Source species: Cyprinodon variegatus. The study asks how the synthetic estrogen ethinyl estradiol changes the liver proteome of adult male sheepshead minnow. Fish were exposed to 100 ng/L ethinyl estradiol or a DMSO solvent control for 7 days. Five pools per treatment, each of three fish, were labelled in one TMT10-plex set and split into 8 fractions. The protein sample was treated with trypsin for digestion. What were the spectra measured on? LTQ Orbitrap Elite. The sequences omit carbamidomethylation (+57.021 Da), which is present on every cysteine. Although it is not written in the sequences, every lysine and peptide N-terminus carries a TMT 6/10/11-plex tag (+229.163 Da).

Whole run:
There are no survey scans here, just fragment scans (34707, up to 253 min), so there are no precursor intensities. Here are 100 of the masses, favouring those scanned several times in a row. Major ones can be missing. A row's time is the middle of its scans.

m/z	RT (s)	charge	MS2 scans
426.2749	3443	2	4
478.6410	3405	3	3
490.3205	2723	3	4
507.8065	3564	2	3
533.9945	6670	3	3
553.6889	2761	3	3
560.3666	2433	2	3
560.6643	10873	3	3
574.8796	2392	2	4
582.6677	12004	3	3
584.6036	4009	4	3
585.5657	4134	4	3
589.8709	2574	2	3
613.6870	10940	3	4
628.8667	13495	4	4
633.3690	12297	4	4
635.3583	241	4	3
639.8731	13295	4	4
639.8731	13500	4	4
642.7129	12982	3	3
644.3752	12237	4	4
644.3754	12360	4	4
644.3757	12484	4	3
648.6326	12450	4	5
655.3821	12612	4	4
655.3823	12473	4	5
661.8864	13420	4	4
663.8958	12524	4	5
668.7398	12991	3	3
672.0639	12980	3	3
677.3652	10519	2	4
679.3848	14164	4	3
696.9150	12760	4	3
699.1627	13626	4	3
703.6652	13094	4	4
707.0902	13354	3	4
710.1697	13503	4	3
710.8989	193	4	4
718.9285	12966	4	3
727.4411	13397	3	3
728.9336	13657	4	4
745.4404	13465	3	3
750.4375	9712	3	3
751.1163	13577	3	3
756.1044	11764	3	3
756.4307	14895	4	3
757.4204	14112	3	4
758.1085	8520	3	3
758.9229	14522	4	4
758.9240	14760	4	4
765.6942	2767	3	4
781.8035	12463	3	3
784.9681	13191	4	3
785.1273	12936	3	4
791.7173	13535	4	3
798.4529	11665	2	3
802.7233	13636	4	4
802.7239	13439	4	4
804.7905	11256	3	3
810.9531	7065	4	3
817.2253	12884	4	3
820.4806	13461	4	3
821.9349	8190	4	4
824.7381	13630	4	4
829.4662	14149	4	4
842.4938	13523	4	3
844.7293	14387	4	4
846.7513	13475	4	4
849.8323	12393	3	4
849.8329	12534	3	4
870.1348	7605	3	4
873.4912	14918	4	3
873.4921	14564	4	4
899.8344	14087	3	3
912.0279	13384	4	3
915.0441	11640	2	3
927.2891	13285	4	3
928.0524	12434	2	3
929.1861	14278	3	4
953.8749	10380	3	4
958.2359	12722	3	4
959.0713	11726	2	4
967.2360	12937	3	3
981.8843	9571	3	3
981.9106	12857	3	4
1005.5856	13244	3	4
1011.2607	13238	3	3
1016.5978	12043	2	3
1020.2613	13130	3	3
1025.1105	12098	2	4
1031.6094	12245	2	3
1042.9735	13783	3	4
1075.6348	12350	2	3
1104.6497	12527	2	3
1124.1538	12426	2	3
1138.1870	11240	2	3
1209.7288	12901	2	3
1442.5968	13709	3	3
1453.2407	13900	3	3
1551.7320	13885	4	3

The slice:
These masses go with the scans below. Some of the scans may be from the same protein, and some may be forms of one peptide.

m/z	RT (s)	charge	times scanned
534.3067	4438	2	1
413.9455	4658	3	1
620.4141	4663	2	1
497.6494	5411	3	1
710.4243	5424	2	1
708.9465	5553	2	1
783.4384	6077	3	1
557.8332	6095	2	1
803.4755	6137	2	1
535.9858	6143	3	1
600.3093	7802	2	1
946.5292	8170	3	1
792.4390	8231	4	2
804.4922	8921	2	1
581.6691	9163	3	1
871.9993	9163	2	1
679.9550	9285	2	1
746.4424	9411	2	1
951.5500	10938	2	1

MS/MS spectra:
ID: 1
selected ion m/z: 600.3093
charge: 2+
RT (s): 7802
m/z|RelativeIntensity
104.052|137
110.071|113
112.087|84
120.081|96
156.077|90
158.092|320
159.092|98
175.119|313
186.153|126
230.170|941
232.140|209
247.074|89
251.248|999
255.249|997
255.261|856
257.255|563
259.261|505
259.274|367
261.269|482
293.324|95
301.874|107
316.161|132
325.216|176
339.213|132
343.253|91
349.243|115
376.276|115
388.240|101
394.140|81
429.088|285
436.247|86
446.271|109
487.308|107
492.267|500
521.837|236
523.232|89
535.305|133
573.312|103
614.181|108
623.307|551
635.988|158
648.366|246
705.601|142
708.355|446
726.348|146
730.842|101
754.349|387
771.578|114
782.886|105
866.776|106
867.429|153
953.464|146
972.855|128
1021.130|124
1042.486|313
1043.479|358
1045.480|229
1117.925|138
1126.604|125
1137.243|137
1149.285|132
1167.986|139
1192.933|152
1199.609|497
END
Possible peptides:
1. FDMMLTGR, 99%
Protein: enoyl-CoA hydratase (A0A3Q2EJ81)
Labelled peaks:
y1: 175.12
y2: 232.14
y4: 446.27
y6: 708.36
b2: 492.27
b3: 623.31
b4: 754.35
b5: 867.43
y1-NH3: 158.09
y3-NH3: 316.16
a1: 349.24
a4: 726.35
prec: 1199.61
M immonium: 104.05
R-NH3 immonium: 112.09
F immonium: 120.08
whole tag: 230.17

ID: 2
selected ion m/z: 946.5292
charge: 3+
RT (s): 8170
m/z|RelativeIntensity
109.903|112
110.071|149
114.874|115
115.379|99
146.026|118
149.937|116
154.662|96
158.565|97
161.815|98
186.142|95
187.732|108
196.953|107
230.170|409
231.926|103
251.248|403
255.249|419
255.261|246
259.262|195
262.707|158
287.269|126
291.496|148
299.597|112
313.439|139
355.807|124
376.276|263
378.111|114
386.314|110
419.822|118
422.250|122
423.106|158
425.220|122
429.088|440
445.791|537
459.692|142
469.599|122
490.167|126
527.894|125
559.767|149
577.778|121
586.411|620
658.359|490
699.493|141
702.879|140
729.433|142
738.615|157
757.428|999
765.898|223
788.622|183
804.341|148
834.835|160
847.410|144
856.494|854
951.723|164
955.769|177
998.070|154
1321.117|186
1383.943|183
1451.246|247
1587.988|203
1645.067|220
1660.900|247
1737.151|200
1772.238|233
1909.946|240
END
Possible peptides:
1. EVEAVVPPHCIFASNTSALPIK, 90%
Protein: enoyl-CoA hydratase (A0A3Q2EJ81)
Labelled peaks:
y1: 376.28
y3: 586.41
y4: 699.49
b4: 658.36
b5: 757.43
b6: 856.49
a5: 729.43
H immonium: 110.07
whole tag: 230.17

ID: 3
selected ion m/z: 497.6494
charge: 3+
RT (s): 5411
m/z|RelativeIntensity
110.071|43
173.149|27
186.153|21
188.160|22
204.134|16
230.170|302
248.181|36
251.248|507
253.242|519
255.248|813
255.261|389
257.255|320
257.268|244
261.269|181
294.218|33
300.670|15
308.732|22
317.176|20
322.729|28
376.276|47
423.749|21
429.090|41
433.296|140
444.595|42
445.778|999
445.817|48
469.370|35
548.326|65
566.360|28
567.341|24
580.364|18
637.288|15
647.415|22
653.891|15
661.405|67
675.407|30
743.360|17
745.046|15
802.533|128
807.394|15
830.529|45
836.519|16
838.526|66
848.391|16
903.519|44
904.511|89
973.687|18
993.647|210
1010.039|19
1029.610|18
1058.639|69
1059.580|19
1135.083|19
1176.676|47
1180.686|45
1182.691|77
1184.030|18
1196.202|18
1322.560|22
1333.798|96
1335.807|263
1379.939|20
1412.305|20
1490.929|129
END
Possible peptides:
1. KGWLDGK, 90%
Protein: Desmoplakin a (A0A3Q2DHX6)
Labelled peaks:
y1: 376.28
y2: 433.30
y3: 548.33
y4: 661.41
y6: 904.51
b1^2+: 294.22
b2^2+: 322.73
b3: 830.53
b5: 1058.64
a3: 802.53
prec: 1490.93
whole tag: 230.17

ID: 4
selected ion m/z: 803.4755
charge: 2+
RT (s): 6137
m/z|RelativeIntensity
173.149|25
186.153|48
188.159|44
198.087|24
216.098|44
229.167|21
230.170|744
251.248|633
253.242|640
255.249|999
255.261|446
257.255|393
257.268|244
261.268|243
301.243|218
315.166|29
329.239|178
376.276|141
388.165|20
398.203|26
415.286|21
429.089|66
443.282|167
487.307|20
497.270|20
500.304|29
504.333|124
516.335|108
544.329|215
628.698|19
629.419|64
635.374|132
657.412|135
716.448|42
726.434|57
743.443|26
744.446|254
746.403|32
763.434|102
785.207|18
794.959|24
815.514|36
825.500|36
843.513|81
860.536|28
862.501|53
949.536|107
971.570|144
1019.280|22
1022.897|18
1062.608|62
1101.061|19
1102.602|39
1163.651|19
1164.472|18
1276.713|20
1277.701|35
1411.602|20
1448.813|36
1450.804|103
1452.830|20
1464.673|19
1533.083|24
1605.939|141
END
Possible peptides:
1. VNTLSVQMQK, 99%
Protein: enoyl-CoA hydratase (A0A3Q2EJ81)
Labelled peaks:
y1: 376.28
y2: 504.33
y3: 635.37
y4: 763.43
y5: 862.50
y6: 949.54
y7: 1062.61
y9: 1277.70
b1: 329.24
b2: 443.28
b3: 544.33
b4: 657.41
b5: 744.45
b6: 843.51
b7: 971.57
b8: 1102.60
y2-NH3: 487.31
y4-NH3: 746.40
b5-H2O: 726.43
b6-H2O: 825.50
a1: 301.24
a2: 415.29
a3: 516.34
a4: 629.42
a5: 716.45
a6: 815.51
prec-NH3^2+: 794.96
prec: 1605.94
SVQ internal: 315.17
QMQ internal: 388.17
whole tag: 230.17

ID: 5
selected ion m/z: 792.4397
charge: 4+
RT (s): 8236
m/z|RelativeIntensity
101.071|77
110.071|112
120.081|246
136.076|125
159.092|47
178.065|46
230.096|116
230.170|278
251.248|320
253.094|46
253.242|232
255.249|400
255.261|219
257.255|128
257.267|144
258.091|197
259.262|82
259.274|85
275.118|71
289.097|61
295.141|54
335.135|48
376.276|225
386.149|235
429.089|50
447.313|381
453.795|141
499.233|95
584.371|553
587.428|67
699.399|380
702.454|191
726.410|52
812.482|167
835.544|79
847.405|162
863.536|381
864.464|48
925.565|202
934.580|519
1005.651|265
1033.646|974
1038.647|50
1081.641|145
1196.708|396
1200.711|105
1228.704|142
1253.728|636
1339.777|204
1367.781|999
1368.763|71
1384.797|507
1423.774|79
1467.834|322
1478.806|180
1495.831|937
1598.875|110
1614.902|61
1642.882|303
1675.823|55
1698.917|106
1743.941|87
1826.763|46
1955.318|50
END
Possible peptides:
1. KFEAVYGNQFTPCQLLLDHAK, 99%
Protein: enoyl-CoA hydratase (A0A3Q2EJ81)
Labelled peaks:
y1: 376.28
y2: 447.31
y3: 584.37
y4: 699.40
y5: 812.48
y6: 925.57
y7: 1038.65
b1: 587.43
b3: 863.54
b4: 934.58
b5: 1033.65
b6: 1196.71
b7: 1253.73
b8: 1367.78
b9: 1495.83
b11: 1743.94
b9-NH3: 1478.81
a3: 835.54
a5: 1005.65
a8: 1339.78
a9: 1467.83
PC-CO internal: 230.10
DH internal: 253.09
PC internal: 258.09
CQ internal: 289.10
YGN internal: 335.14
PCQ internal: 386.15
PCQL internal: 499.23
Q immonium: 101.07
H immonium: 110.07
F immonium: 120.08
Y immonium: 136.08
whole tag: 230.17

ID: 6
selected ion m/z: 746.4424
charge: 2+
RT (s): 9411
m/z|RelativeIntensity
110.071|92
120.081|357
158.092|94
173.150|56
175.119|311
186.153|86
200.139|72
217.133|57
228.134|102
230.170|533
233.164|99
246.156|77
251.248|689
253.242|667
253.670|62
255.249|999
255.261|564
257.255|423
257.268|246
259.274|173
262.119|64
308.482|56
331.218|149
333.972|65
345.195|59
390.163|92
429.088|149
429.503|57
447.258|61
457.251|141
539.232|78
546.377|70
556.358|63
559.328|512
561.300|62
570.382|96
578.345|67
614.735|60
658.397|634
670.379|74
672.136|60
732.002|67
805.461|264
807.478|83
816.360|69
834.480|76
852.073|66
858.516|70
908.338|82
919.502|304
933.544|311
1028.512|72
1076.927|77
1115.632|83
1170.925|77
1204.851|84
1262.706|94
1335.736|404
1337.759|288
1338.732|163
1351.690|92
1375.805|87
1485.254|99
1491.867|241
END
Possible peptides:
1. TLDVFNITLAR, 99%
Protein: Chorein N-terminal domain-containing protein (A0A3Q2C9F4)
Labelled peaks:
y1: 175.12
y2: 246.16
y7: 834.48
y8: 933.54
b1: 331.22
b3: 559.33
b4: 658.40
b5: 805.46
b6: 919.50
y1-NH3: 158.09
y6-NH3: 670.38
b8-H2O: 1115.63
prec: 1491.87
F immonium: 120.08
whole tag: 230.17

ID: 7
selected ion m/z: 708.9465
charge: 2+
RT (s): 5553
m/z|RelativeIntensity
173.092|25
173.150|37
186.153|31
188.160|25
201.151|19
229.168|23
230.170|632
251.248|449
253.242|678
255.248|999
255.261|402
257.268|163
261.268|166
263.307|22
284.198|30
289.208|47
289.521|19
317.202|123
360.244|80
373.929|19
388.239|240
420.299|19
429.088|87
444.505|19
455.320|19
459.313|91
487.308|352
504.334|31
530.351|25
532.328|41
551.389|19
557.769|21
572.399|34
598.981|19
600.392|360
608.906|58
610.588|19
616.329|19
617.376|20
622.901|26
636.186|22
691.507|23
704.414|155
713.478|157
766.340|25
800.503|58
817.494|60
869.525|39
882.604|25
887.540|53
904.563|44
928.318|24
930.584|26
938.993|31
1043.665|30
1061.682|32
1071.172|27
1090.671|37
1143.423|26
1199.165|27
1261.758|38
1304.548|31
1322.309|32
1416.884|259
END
Possible peptides:
1. SAVLISSKPG, 99%
Protein: enoyl-CoA hydratase (A0A3Q2EJ81)
Labelled peaks:
y2: 173.09
y3: 530.35
y4: 617.38
y5: 704.41
y6: 817.49
y7: 930.58
b1: 317.20
b2: 388.24
b3: 487.31
b4: 600.39
b5: 713.48
b6: 800.50
b7: 887.54
b8^2+: 622.90
b7-H2O: 869.53
a1: 289.21
a2: 360.24
a3: 459.31
a4: 572.40
prec: 1416.88
AVL internal: 284.20
SSK internal: 532.33
whole tag: 230.17

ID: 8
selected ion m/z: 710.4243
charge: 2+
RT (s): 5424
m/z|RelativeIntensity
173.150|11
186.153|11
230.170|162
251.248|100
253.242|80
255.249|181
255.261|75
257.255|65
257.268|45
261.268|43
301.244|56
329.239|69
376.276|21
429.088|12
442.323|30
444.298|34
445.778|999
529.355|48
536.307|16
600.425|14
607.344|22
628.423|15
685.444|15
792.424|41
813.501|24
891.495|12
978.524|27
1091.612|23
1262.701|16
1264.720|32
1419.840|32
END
Possible peptides:
1. VLSVGQACK, 99%
Protein: Desmoplakin a (A0A3Q2DHX6)
Labelled peaks:
y1: 376.28
y2: 536.31
y3: 607.34
y5: 792.42
y6: 891.50
y7: 978.52
y8: 1091.61
b1: 329.24
b2: 442.32
b3: 529.36
b4: 628.42
b5: 685.44
b6: 813.50
a1: 301.24
a4: 600.43
prec: 1419.84
whole tag: 230.17

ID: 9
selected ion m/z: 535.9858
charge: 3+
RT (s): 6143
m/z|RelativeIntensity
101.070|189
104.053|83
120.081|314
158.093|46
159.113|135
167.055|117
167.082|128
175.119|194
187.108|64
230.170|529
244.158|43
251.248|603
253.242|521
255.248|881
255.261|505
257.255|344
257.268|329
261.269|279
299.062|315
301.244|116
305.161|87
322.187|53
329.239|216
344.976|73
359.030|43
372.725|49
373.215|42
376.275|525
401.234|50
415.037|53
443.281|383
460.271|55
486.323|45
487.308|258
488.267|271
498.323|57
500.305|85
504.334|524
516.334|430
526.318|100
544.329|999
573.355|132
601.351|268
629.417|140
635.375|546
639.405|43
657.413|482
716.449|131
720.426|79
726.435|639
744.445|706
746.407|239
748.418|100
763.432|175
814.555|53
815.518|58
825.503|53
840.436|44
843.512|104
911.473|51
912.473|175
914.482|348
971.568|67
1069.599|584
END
The same neutral mass as scan 4, at another charge and at about the same time. Shared peaks include that scan's b4, b5, b6, b7, y1, y2, y3 and y4.
Possible peptides:
1. VNTLSVQMQK, 99%
Protein: enoyl-CoA hydratase (A0A3Q2EJ81)
Labelled peaks:
y1: 376.28
y2: 504.33
y3: 635.38
y4: 763.43
b1: 329.24
b2: 443.28
b3: 544.33
b4: 657.41
b5: 744.45
b6: 843.51
b7: 971.57
y2-H2O: 486.32
y2-NH3: 487.31
y2-NH3^2+: 244.16
y4-NH3: 746.41
b3-H2O: 526.32
b4-H2O: 639.41
b5-H2O: 726.44
b6-H2O: 825.50
a1: 301.24
a3: 516.33
a4: 629.42
a5: 716.45
a6: 815.52
SV-CO internal: 159.11
SV internal: 187.11
Q immonium: 101.07
M immonium: 104.05
whole tag: 230.17

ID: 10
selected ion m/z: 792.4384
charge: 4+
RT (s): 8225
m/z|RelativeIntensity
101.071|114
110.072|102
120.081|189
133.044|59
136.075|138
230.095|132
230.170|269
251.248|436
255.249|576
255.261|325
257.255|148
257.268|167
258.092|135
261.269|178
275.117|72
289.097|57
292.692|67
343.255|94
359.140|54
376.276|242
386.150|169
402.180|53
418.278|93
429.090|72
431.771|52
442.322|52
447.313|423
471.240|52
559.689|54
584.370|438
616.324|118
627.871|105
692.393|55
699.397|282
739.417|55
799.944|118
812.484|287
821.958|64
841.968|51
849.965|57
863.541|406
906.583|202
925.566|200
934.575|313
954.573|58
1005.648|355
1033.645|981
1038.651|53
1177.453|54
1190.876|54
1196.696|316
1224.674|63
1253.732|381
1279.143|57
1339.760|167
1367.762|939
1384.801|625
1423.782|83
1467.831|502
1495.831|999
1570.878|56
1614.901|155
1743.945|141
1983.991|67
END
Same precursor as scan 5 and at about the same time. The peaks in common include that scan's b11, y1, y2, y3, y4, y5, y6 and y7.
Possible peptides:
1. KFEAVYGNQFTPCQLLLDHAK, 99%
Protein: enoyl-CoA hydratase (A0A3Q2EJ81)
Labelled peaks:
y1: 376.28
y2: 447.31
y3: 584.37
y3^2+: 292.69
y4: 699.40
y5: 812.48
y6: 925.57
y7: 1038.65
y10: 1423.78
b3: 863.54
b4: 934.58
b5: 1033.65
b6: 1196.70
b7: 1253.73
b8: 1367.76
b9: 1495.83
b10^2+: 821.96
b11: 1743.95
b9-H2O^2+: 739.42
b13-NH3: 1983.99
a4: 906.58
a5: 1005.65
a9: 1467.83
PC-CO internal: 230.10
PC internal: 258.09
CQ internal: 289.10
TPC internal: 359.14
PCQ internal: 386.15
CQL internal: 402.18
Q immonium: 101.07
H immonium: 110.07
F immonium: 120.08
C(cam) immonium: 133.04
Y immonium: 136.08
whole tag: 230.17

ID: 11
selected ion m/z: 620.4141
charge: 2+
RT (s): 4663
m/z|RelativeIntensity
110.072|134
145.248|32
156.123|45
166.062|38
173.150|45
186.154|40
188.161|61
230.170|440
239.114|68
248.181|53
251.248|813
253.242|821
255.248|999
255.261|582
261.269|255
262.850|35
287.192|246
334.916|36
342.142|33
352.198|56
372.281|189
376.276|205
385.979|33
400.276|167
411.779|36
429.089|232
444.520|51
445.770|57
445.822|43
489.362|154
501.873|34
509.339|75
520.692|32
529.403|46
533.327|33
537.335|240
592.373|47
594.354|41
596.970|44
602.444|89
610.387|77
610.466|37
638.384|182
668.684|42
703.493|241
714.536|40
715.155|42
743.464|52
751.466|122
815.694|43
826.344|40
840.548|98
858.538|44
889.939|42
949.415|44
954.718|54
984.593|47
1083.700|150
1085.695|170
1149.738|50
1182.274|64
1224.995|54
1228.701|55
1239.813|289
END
Possible peptides:
1. GIHTILK, 99%
Protein: enoyl-CoA hydratase (A0A3Q2EJ81)
Labelled peaks:
y1: 376.28
y2: 489.36
y3: 602.44
y4: 703.49
y5: 840.55
b1: 287.19
b2: 400.28
b3: 537.34
b4: 638.38
b5: 751.47
a2: 372.28
a3: 509.34
a4: 610.39
prec: 1239.81
IHT internal: 352.20
H immonium: 110.07
whole tag: 230.17

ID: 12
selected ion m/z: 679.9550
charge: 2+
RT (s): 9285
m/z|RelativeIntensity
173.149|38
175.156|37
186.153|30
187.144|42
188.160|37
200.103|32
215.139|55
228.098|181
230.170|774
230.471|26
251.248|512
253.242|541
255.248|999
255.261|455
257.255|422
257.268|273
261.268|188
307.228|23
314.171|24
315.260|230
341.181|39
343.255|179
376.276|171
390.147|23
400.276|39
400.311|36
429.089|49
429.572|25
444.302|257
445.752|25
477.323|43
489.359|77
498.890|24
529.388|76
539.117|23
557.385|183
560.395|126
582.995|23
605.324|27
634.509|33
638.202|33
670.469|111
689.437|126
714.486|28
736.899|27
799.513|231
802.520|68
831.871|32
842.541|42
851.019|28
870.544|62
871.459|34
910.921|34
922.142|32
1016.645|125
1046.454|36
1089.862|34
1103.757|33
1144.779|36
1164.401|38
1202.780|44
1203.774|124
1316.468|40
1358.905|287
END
Possible peptides:
1. ITILEALK, 99%
Protein: Desmoplakin a (A0A3Q2DHX6)
Labelled peaks:
y1: 376.28
y2: 489.36
y3: 560.40
y4: 689.44
y5: 802.52
y7: 1016.65
b1: 343.26
b2: 444.30
b3: 557.39
b4: 670.47
b5: 799.51
b6: 870.54
a1: 315.26
a3: 529.39
prec: 1358.91
LEA internal: 314.17
whole tag: 230.17

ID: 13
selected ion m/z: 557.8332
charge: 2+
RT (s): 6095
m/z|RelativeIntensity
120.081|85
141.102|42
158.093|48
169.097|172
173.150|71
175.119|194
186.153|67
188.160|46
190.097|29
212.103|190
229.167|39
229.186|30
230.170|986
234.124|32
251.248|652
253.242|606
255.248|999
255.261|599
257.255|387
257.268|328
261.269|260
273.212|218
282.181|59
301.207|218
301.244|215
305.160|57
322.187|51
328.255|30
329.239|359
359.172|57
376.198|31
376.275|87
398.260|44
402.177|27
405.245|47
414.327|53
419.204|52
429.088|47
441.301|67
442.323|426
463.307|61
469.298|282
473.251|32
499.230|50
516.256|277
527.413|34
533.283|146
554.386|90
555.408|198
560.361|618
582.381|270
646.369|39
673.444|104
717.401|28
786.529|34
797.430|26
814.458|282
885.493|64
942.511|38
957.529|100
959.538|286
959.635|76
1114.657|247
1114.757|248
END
Possible peptides:
1. APALPNFR, 99%
Protein: Galactokinase (A0A3Q2GA27)
Labelled peaks:
y1: 175.12
y2: 322.19
y4: 533.28
y5: 646.37
y6: 717.40
y7: 814.46
b1: 301.21
b2: 398.26
b3: 469.30
b4: 582.38
y1-NH3: 158.09
y2-NH3: 305.16
y3-NH3: 419.20
y4-NH3: 516.26
y7-NH3: 797.43
a1: 273.21
a3: 441.30
a4: 554.39
prec: 1114.66
PAL internal: 282.18
PNF internal: 359.17
F immonium: 120.08
whole tag: 230.17

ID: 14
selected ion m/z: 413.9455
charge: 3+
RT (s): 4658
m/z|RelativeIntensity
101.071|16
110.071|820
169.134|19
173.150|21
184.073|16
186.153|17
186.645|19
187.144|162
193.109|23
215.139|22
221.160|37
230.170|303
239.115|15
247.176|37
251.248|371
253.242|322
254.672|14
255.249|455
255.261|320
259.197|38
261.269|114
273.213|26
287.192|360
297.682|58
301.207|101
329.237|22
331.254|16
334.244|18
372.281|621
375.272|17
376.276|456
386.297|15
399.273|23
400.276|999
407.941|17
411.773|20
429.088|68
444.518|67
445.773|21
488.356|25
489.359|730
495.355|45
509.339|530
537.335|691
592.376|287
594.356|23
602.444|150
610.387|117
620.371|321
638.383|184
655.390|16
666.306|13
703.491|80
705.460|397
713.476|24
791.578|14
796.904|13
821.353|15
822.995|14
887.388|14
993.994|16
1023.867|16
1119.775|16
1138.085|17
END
Same neutral mass as scan 11, at another charge and at about the same time. Recurring here: scan 11's b1, b2, b3, b4, y1, y2, y3 and y4.
Possible peptides:
1. GIHTILK, 99%
Protein: enoyl-CoA hydratase (A0A3Q2EJ81)
Labelled peaks:
y1: 376.28
y2: 489.36
y3: 602.44
y4: 703.49
b1: 287.19
b2: 400.28
b3: 537.34
b4: 638.38
y5-H2O^2+: 411.77
b4-H2O: 620.37
a1: 259.20
a2: 372.28
a3: 509.34
a4: 610.39
prec-H2O^3+: 407.94
TI-CO internal: 187.14
TI internal: 215.14
HT internal: 239.12
H immonium: 110.07
whole tag: 230.17

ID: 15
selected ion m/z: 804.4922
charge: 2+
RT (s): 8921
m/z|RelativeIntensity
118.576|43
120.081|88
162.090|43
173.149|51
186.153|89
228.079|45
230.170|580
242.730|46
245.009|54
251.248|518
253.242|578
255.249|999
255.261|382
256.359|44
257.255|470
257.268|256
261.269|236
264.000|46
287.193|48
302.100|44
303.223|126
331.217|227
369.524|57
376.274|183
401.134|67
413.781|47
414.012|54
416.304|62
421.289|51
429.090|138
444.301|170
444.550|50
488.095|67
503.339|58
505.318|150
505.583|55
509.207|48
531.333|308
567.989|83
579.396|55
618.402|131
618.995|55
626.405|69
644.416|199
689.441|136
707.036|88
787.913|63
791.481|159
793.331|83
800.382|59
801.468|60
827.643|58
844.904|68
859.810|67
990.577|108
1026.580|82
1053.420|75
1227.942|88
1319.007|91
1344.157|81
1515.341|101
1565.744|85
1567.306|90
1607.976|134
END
Possible peptides:
1. TISLFQAIEK, 99%
Protein: Desmoplakin a (A0A3Q2DHX6)
Labelled peaks:
y1: 376.27
y2: 505.32
y3: 618.40
y4: 689.44
b1: 331.22
b2: 444.30
b3: 531.33
b4: 644.42
b5: 791.48
b7: 990.58
b4-H2O: 626.41
a1: 303.22
a2: 416.30
a3: 503.34
prec: 1607.98
F immonium: 120.08
whole tag: 230.17

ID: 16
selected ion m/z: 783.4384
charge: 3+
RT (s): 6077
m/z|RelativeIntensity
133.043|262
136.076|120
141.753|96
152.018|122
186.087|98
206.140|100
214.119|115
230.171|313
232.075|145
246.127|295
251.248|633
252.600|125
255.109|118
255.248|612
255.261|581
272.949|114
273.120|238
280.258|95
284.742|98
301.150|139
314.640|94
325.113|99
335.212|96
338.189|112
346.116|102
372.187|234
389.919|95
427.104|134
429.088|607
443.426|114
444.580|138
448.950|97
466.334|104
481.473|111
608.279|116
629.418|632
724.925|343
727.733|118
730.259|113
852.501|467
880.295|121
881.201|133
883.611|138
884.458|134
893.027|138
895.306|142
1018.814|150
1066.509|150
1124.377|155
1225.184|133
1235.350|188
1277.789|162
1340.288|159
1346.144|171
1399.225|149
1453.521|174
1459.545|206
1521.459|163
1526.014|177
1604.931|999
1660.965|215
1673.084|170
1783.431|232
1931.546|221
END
Possible peptides: none found

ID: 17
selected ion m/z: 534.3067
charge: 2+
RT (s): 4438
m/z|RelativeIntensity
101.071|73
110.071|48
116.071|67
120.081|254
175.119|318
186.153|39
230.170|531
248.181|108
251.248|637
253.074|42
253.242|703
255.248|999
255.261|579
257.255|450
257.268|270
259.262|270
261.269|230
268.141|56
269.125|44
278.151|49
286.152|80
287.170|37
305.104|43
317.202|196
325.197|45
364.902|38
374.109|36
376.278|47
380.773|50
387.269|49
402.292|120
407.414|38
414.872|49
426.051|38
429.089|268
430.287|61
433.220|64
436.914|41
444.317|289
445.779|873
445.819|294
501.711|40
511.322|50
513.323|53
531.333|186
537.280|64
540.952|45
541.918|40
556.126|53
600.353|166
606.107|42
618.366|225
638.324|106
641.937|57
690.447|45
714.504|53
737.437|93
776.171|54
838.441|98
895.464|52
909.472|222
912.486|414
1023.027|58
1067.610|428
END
Possible peptides:
1. SITSFQR, 95%
Protein: enoyl-CoA hydratase (A0A3Q2EJ81)
Labelled peaks:
y1: 175.12
y4: 537.28
y5: 638.32
b1: 317.20
b2: 430.29
b3: 531.33
b4: 618.37
y2-NH3: 286.15
y3-NH3: 433.22
b3-H2O: 513.32
b4-H2O: 600.35
a2: 402.29
prec: 1067.61
Q immonium: 101.07
F immonium: 120.08
whole tag: 230.17

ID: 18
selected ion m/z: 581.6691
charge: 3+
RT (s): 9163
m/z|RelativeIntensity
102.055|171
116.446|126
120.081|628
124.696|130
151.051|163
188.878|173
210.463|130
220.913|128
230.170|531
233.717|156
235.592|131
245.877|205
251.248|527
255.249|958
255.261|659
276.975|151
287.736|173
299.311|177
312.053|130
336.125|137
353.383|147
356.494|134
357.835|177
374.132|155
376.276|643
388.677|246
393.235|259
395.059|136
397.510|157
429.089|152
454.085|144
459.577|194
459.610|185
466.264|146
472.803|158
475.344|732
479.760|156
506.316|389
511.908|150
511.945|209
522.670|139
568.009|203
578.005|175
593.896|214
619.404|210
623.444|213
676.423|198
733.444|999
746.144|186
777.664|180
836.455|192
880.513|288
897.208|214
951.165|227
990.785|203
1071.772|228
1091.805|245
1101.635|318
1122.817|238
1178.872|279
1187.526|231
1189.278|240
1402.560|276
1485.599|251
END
Possible peptides:
1. YLLGGFECVVK, 99%
Protein: Eukaryotic translation initiation factor 5 (A0A3Q2DBN1)
Labelled peaks:
y1: 376.28
y2: 475.34
b1: 393.24
b2: 506.32
b3: 619.40
b4: 676.42
b5: 733.44
b6: 880.51
E immonium: 102.06
F immonium: 120.08
whole tag: 230.17

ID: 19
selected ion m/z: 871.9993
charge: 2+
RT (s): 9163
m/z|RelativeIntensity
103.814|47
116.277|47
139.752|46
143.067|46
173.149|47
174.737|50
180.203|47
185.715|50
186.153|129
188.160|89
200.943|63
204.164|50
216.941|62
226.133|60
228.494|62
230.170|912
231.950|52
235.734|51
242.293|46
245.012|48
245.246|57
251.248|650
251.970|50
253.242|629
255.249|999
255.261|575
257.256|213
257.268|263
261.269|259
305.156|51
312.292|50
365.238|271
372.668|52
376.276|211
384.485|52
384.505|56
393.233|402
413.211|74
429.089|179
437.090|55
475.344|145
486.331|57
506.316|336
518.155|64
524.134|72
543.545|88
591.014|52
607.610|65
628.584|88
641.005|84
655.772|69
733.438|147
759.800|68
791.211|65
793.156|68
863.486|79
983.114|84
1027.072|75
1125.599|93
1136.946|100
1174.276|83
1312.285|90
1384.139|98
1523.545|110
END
The same neutral mass as scan 18, in a different charge state and at about the same time. Shared peaks include scan 18's b1, b2, b5, y1 and y2.
Possible peptides:
1. YLLGGFECVVK, 99%
Protein: Eukaryotic translation initiation factor 5 (A0A3Q2DBN1)
Labelled peaks:
y1: 376.28
y2: 475.34
y5: 863.49
b1: 393.23
b2: 506.32
b5: 733.44
a1: 365.24
whole tag: 230.17

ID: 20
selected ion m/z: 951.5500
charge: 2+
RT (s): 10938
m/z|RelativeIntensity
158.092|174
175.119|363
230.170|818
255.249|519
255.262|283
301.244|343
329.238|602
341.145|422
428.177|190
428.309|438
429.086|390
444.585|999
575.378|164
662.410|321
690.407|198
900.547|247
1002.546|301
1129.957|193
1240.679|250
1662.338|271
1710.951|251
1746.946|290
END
Possible peptides:
1. VVFSPQDISLGELLR, 90%
Protein: Mitochondrial peptide methionine sulfoxide reductase (A0A3Q2FXK9)
Labelled peaks:
y1: 175.12
y8: 900.55
y11: 1240.68
b1: 329.24
b2: 428.31
b3: 575.38
b4: 662.41
b7: 1002.55
y1-NH3: 158.09
b14-NH3: 1710.95
a1: 301.24
PQD internal: 341.15
SPQD internal: 428.18
whole tag: 230.17

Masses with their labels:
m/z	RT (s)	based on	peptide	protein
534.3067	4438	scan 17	SITSFQR	enoyl-CoA hydratase (A0A3Q2EJ81)
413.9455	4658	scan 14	GIHTILK	enoyl-CoA hydratase (A0A3Q2EJ81)
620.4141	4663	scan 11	GIHTILK	enoyl-CoA hydratase (A0A3Q2EJ81)
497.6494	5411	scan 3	KGWLDGK	Desmoplakin a (A0A3Q2DHX6)
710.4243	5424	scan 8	VLSVGQACK	Desmoplakin a (A0A3Q2DHX6)
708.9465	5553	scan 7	SAVLISSKPG	enoyl-CoA hydratase (A0A3Q2EJ81)
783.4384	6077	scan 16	unassigned	-
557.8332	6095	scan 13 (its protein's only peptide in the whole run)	APALPNFR	Galactokinase (A0A3Q2GA27) (rests on one peptide)
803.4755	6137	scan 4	VNTLSVQMQK	enoyl-CoA hydratase (A0A3Q2EJ81)
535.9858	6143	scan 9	VNTLSVQMQK	enoyl-CoA hydratase (A0A3Q2EJ81)
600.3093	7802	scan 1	FDMMLTGR	enoyl-CoA hydratase (A0A3Q2EJ81)
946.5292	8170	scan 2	EVEAVVPPHCIFASNTSALPIK	enoyl-CoA hydratase (A0A3Q2EJ81)
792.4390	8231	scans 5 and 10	KFEAVYGNQFTPCQLLLDHAK	enoyl-CoA hydratase (A0A3Q2EJ81)
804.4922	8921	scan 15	TISLFQAIEK	Desmoplakin a (A0A3Q2DHX6)
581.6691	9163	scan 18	YLLGGFECVVK	Eukaryotic translation initiation factor 5 (A0A3Q2DBN1)
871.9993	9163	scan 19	YLLGGFECVVK	Eukaryotic translation initiation factor 5 (A0A3Q2DBN1)
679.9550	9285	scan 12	ITILEALK	Desmoplakin a (A0A3Q2DHX6)
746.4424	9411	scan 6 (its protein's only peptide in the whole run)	TLDVFNITLAR	Chorein N-terminal domain-containing protein (A0A3Q2C9F4) (rests on one peptide)
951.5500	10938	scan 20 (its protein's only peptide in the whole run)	VVFSPQDISLGELLR	Mitochondrial peptide methionine sulfoxide reductase (A0A3Q2FXK9) (rests on one peptide)

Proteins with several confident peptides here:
- Scans 1, 2, 4, 5, 7, 9, 10, 11, 14 and 17: 7 peptides of enoyl-CoA hydratase (A0A3Q2EJ81). These scans cover residues 47-56, 73-82, 184-191, 370-376, 402-408, 447-468 and 615-635 of its 643 residues.
- Scans 3, 8, 12 and 15: 4 peptides of Desmoplakin a (A0A3Q2DHX6). These scans cover residues 1502-1510, 1742-1751, 2028-2035 and 2150-2156 of its 2255 residues.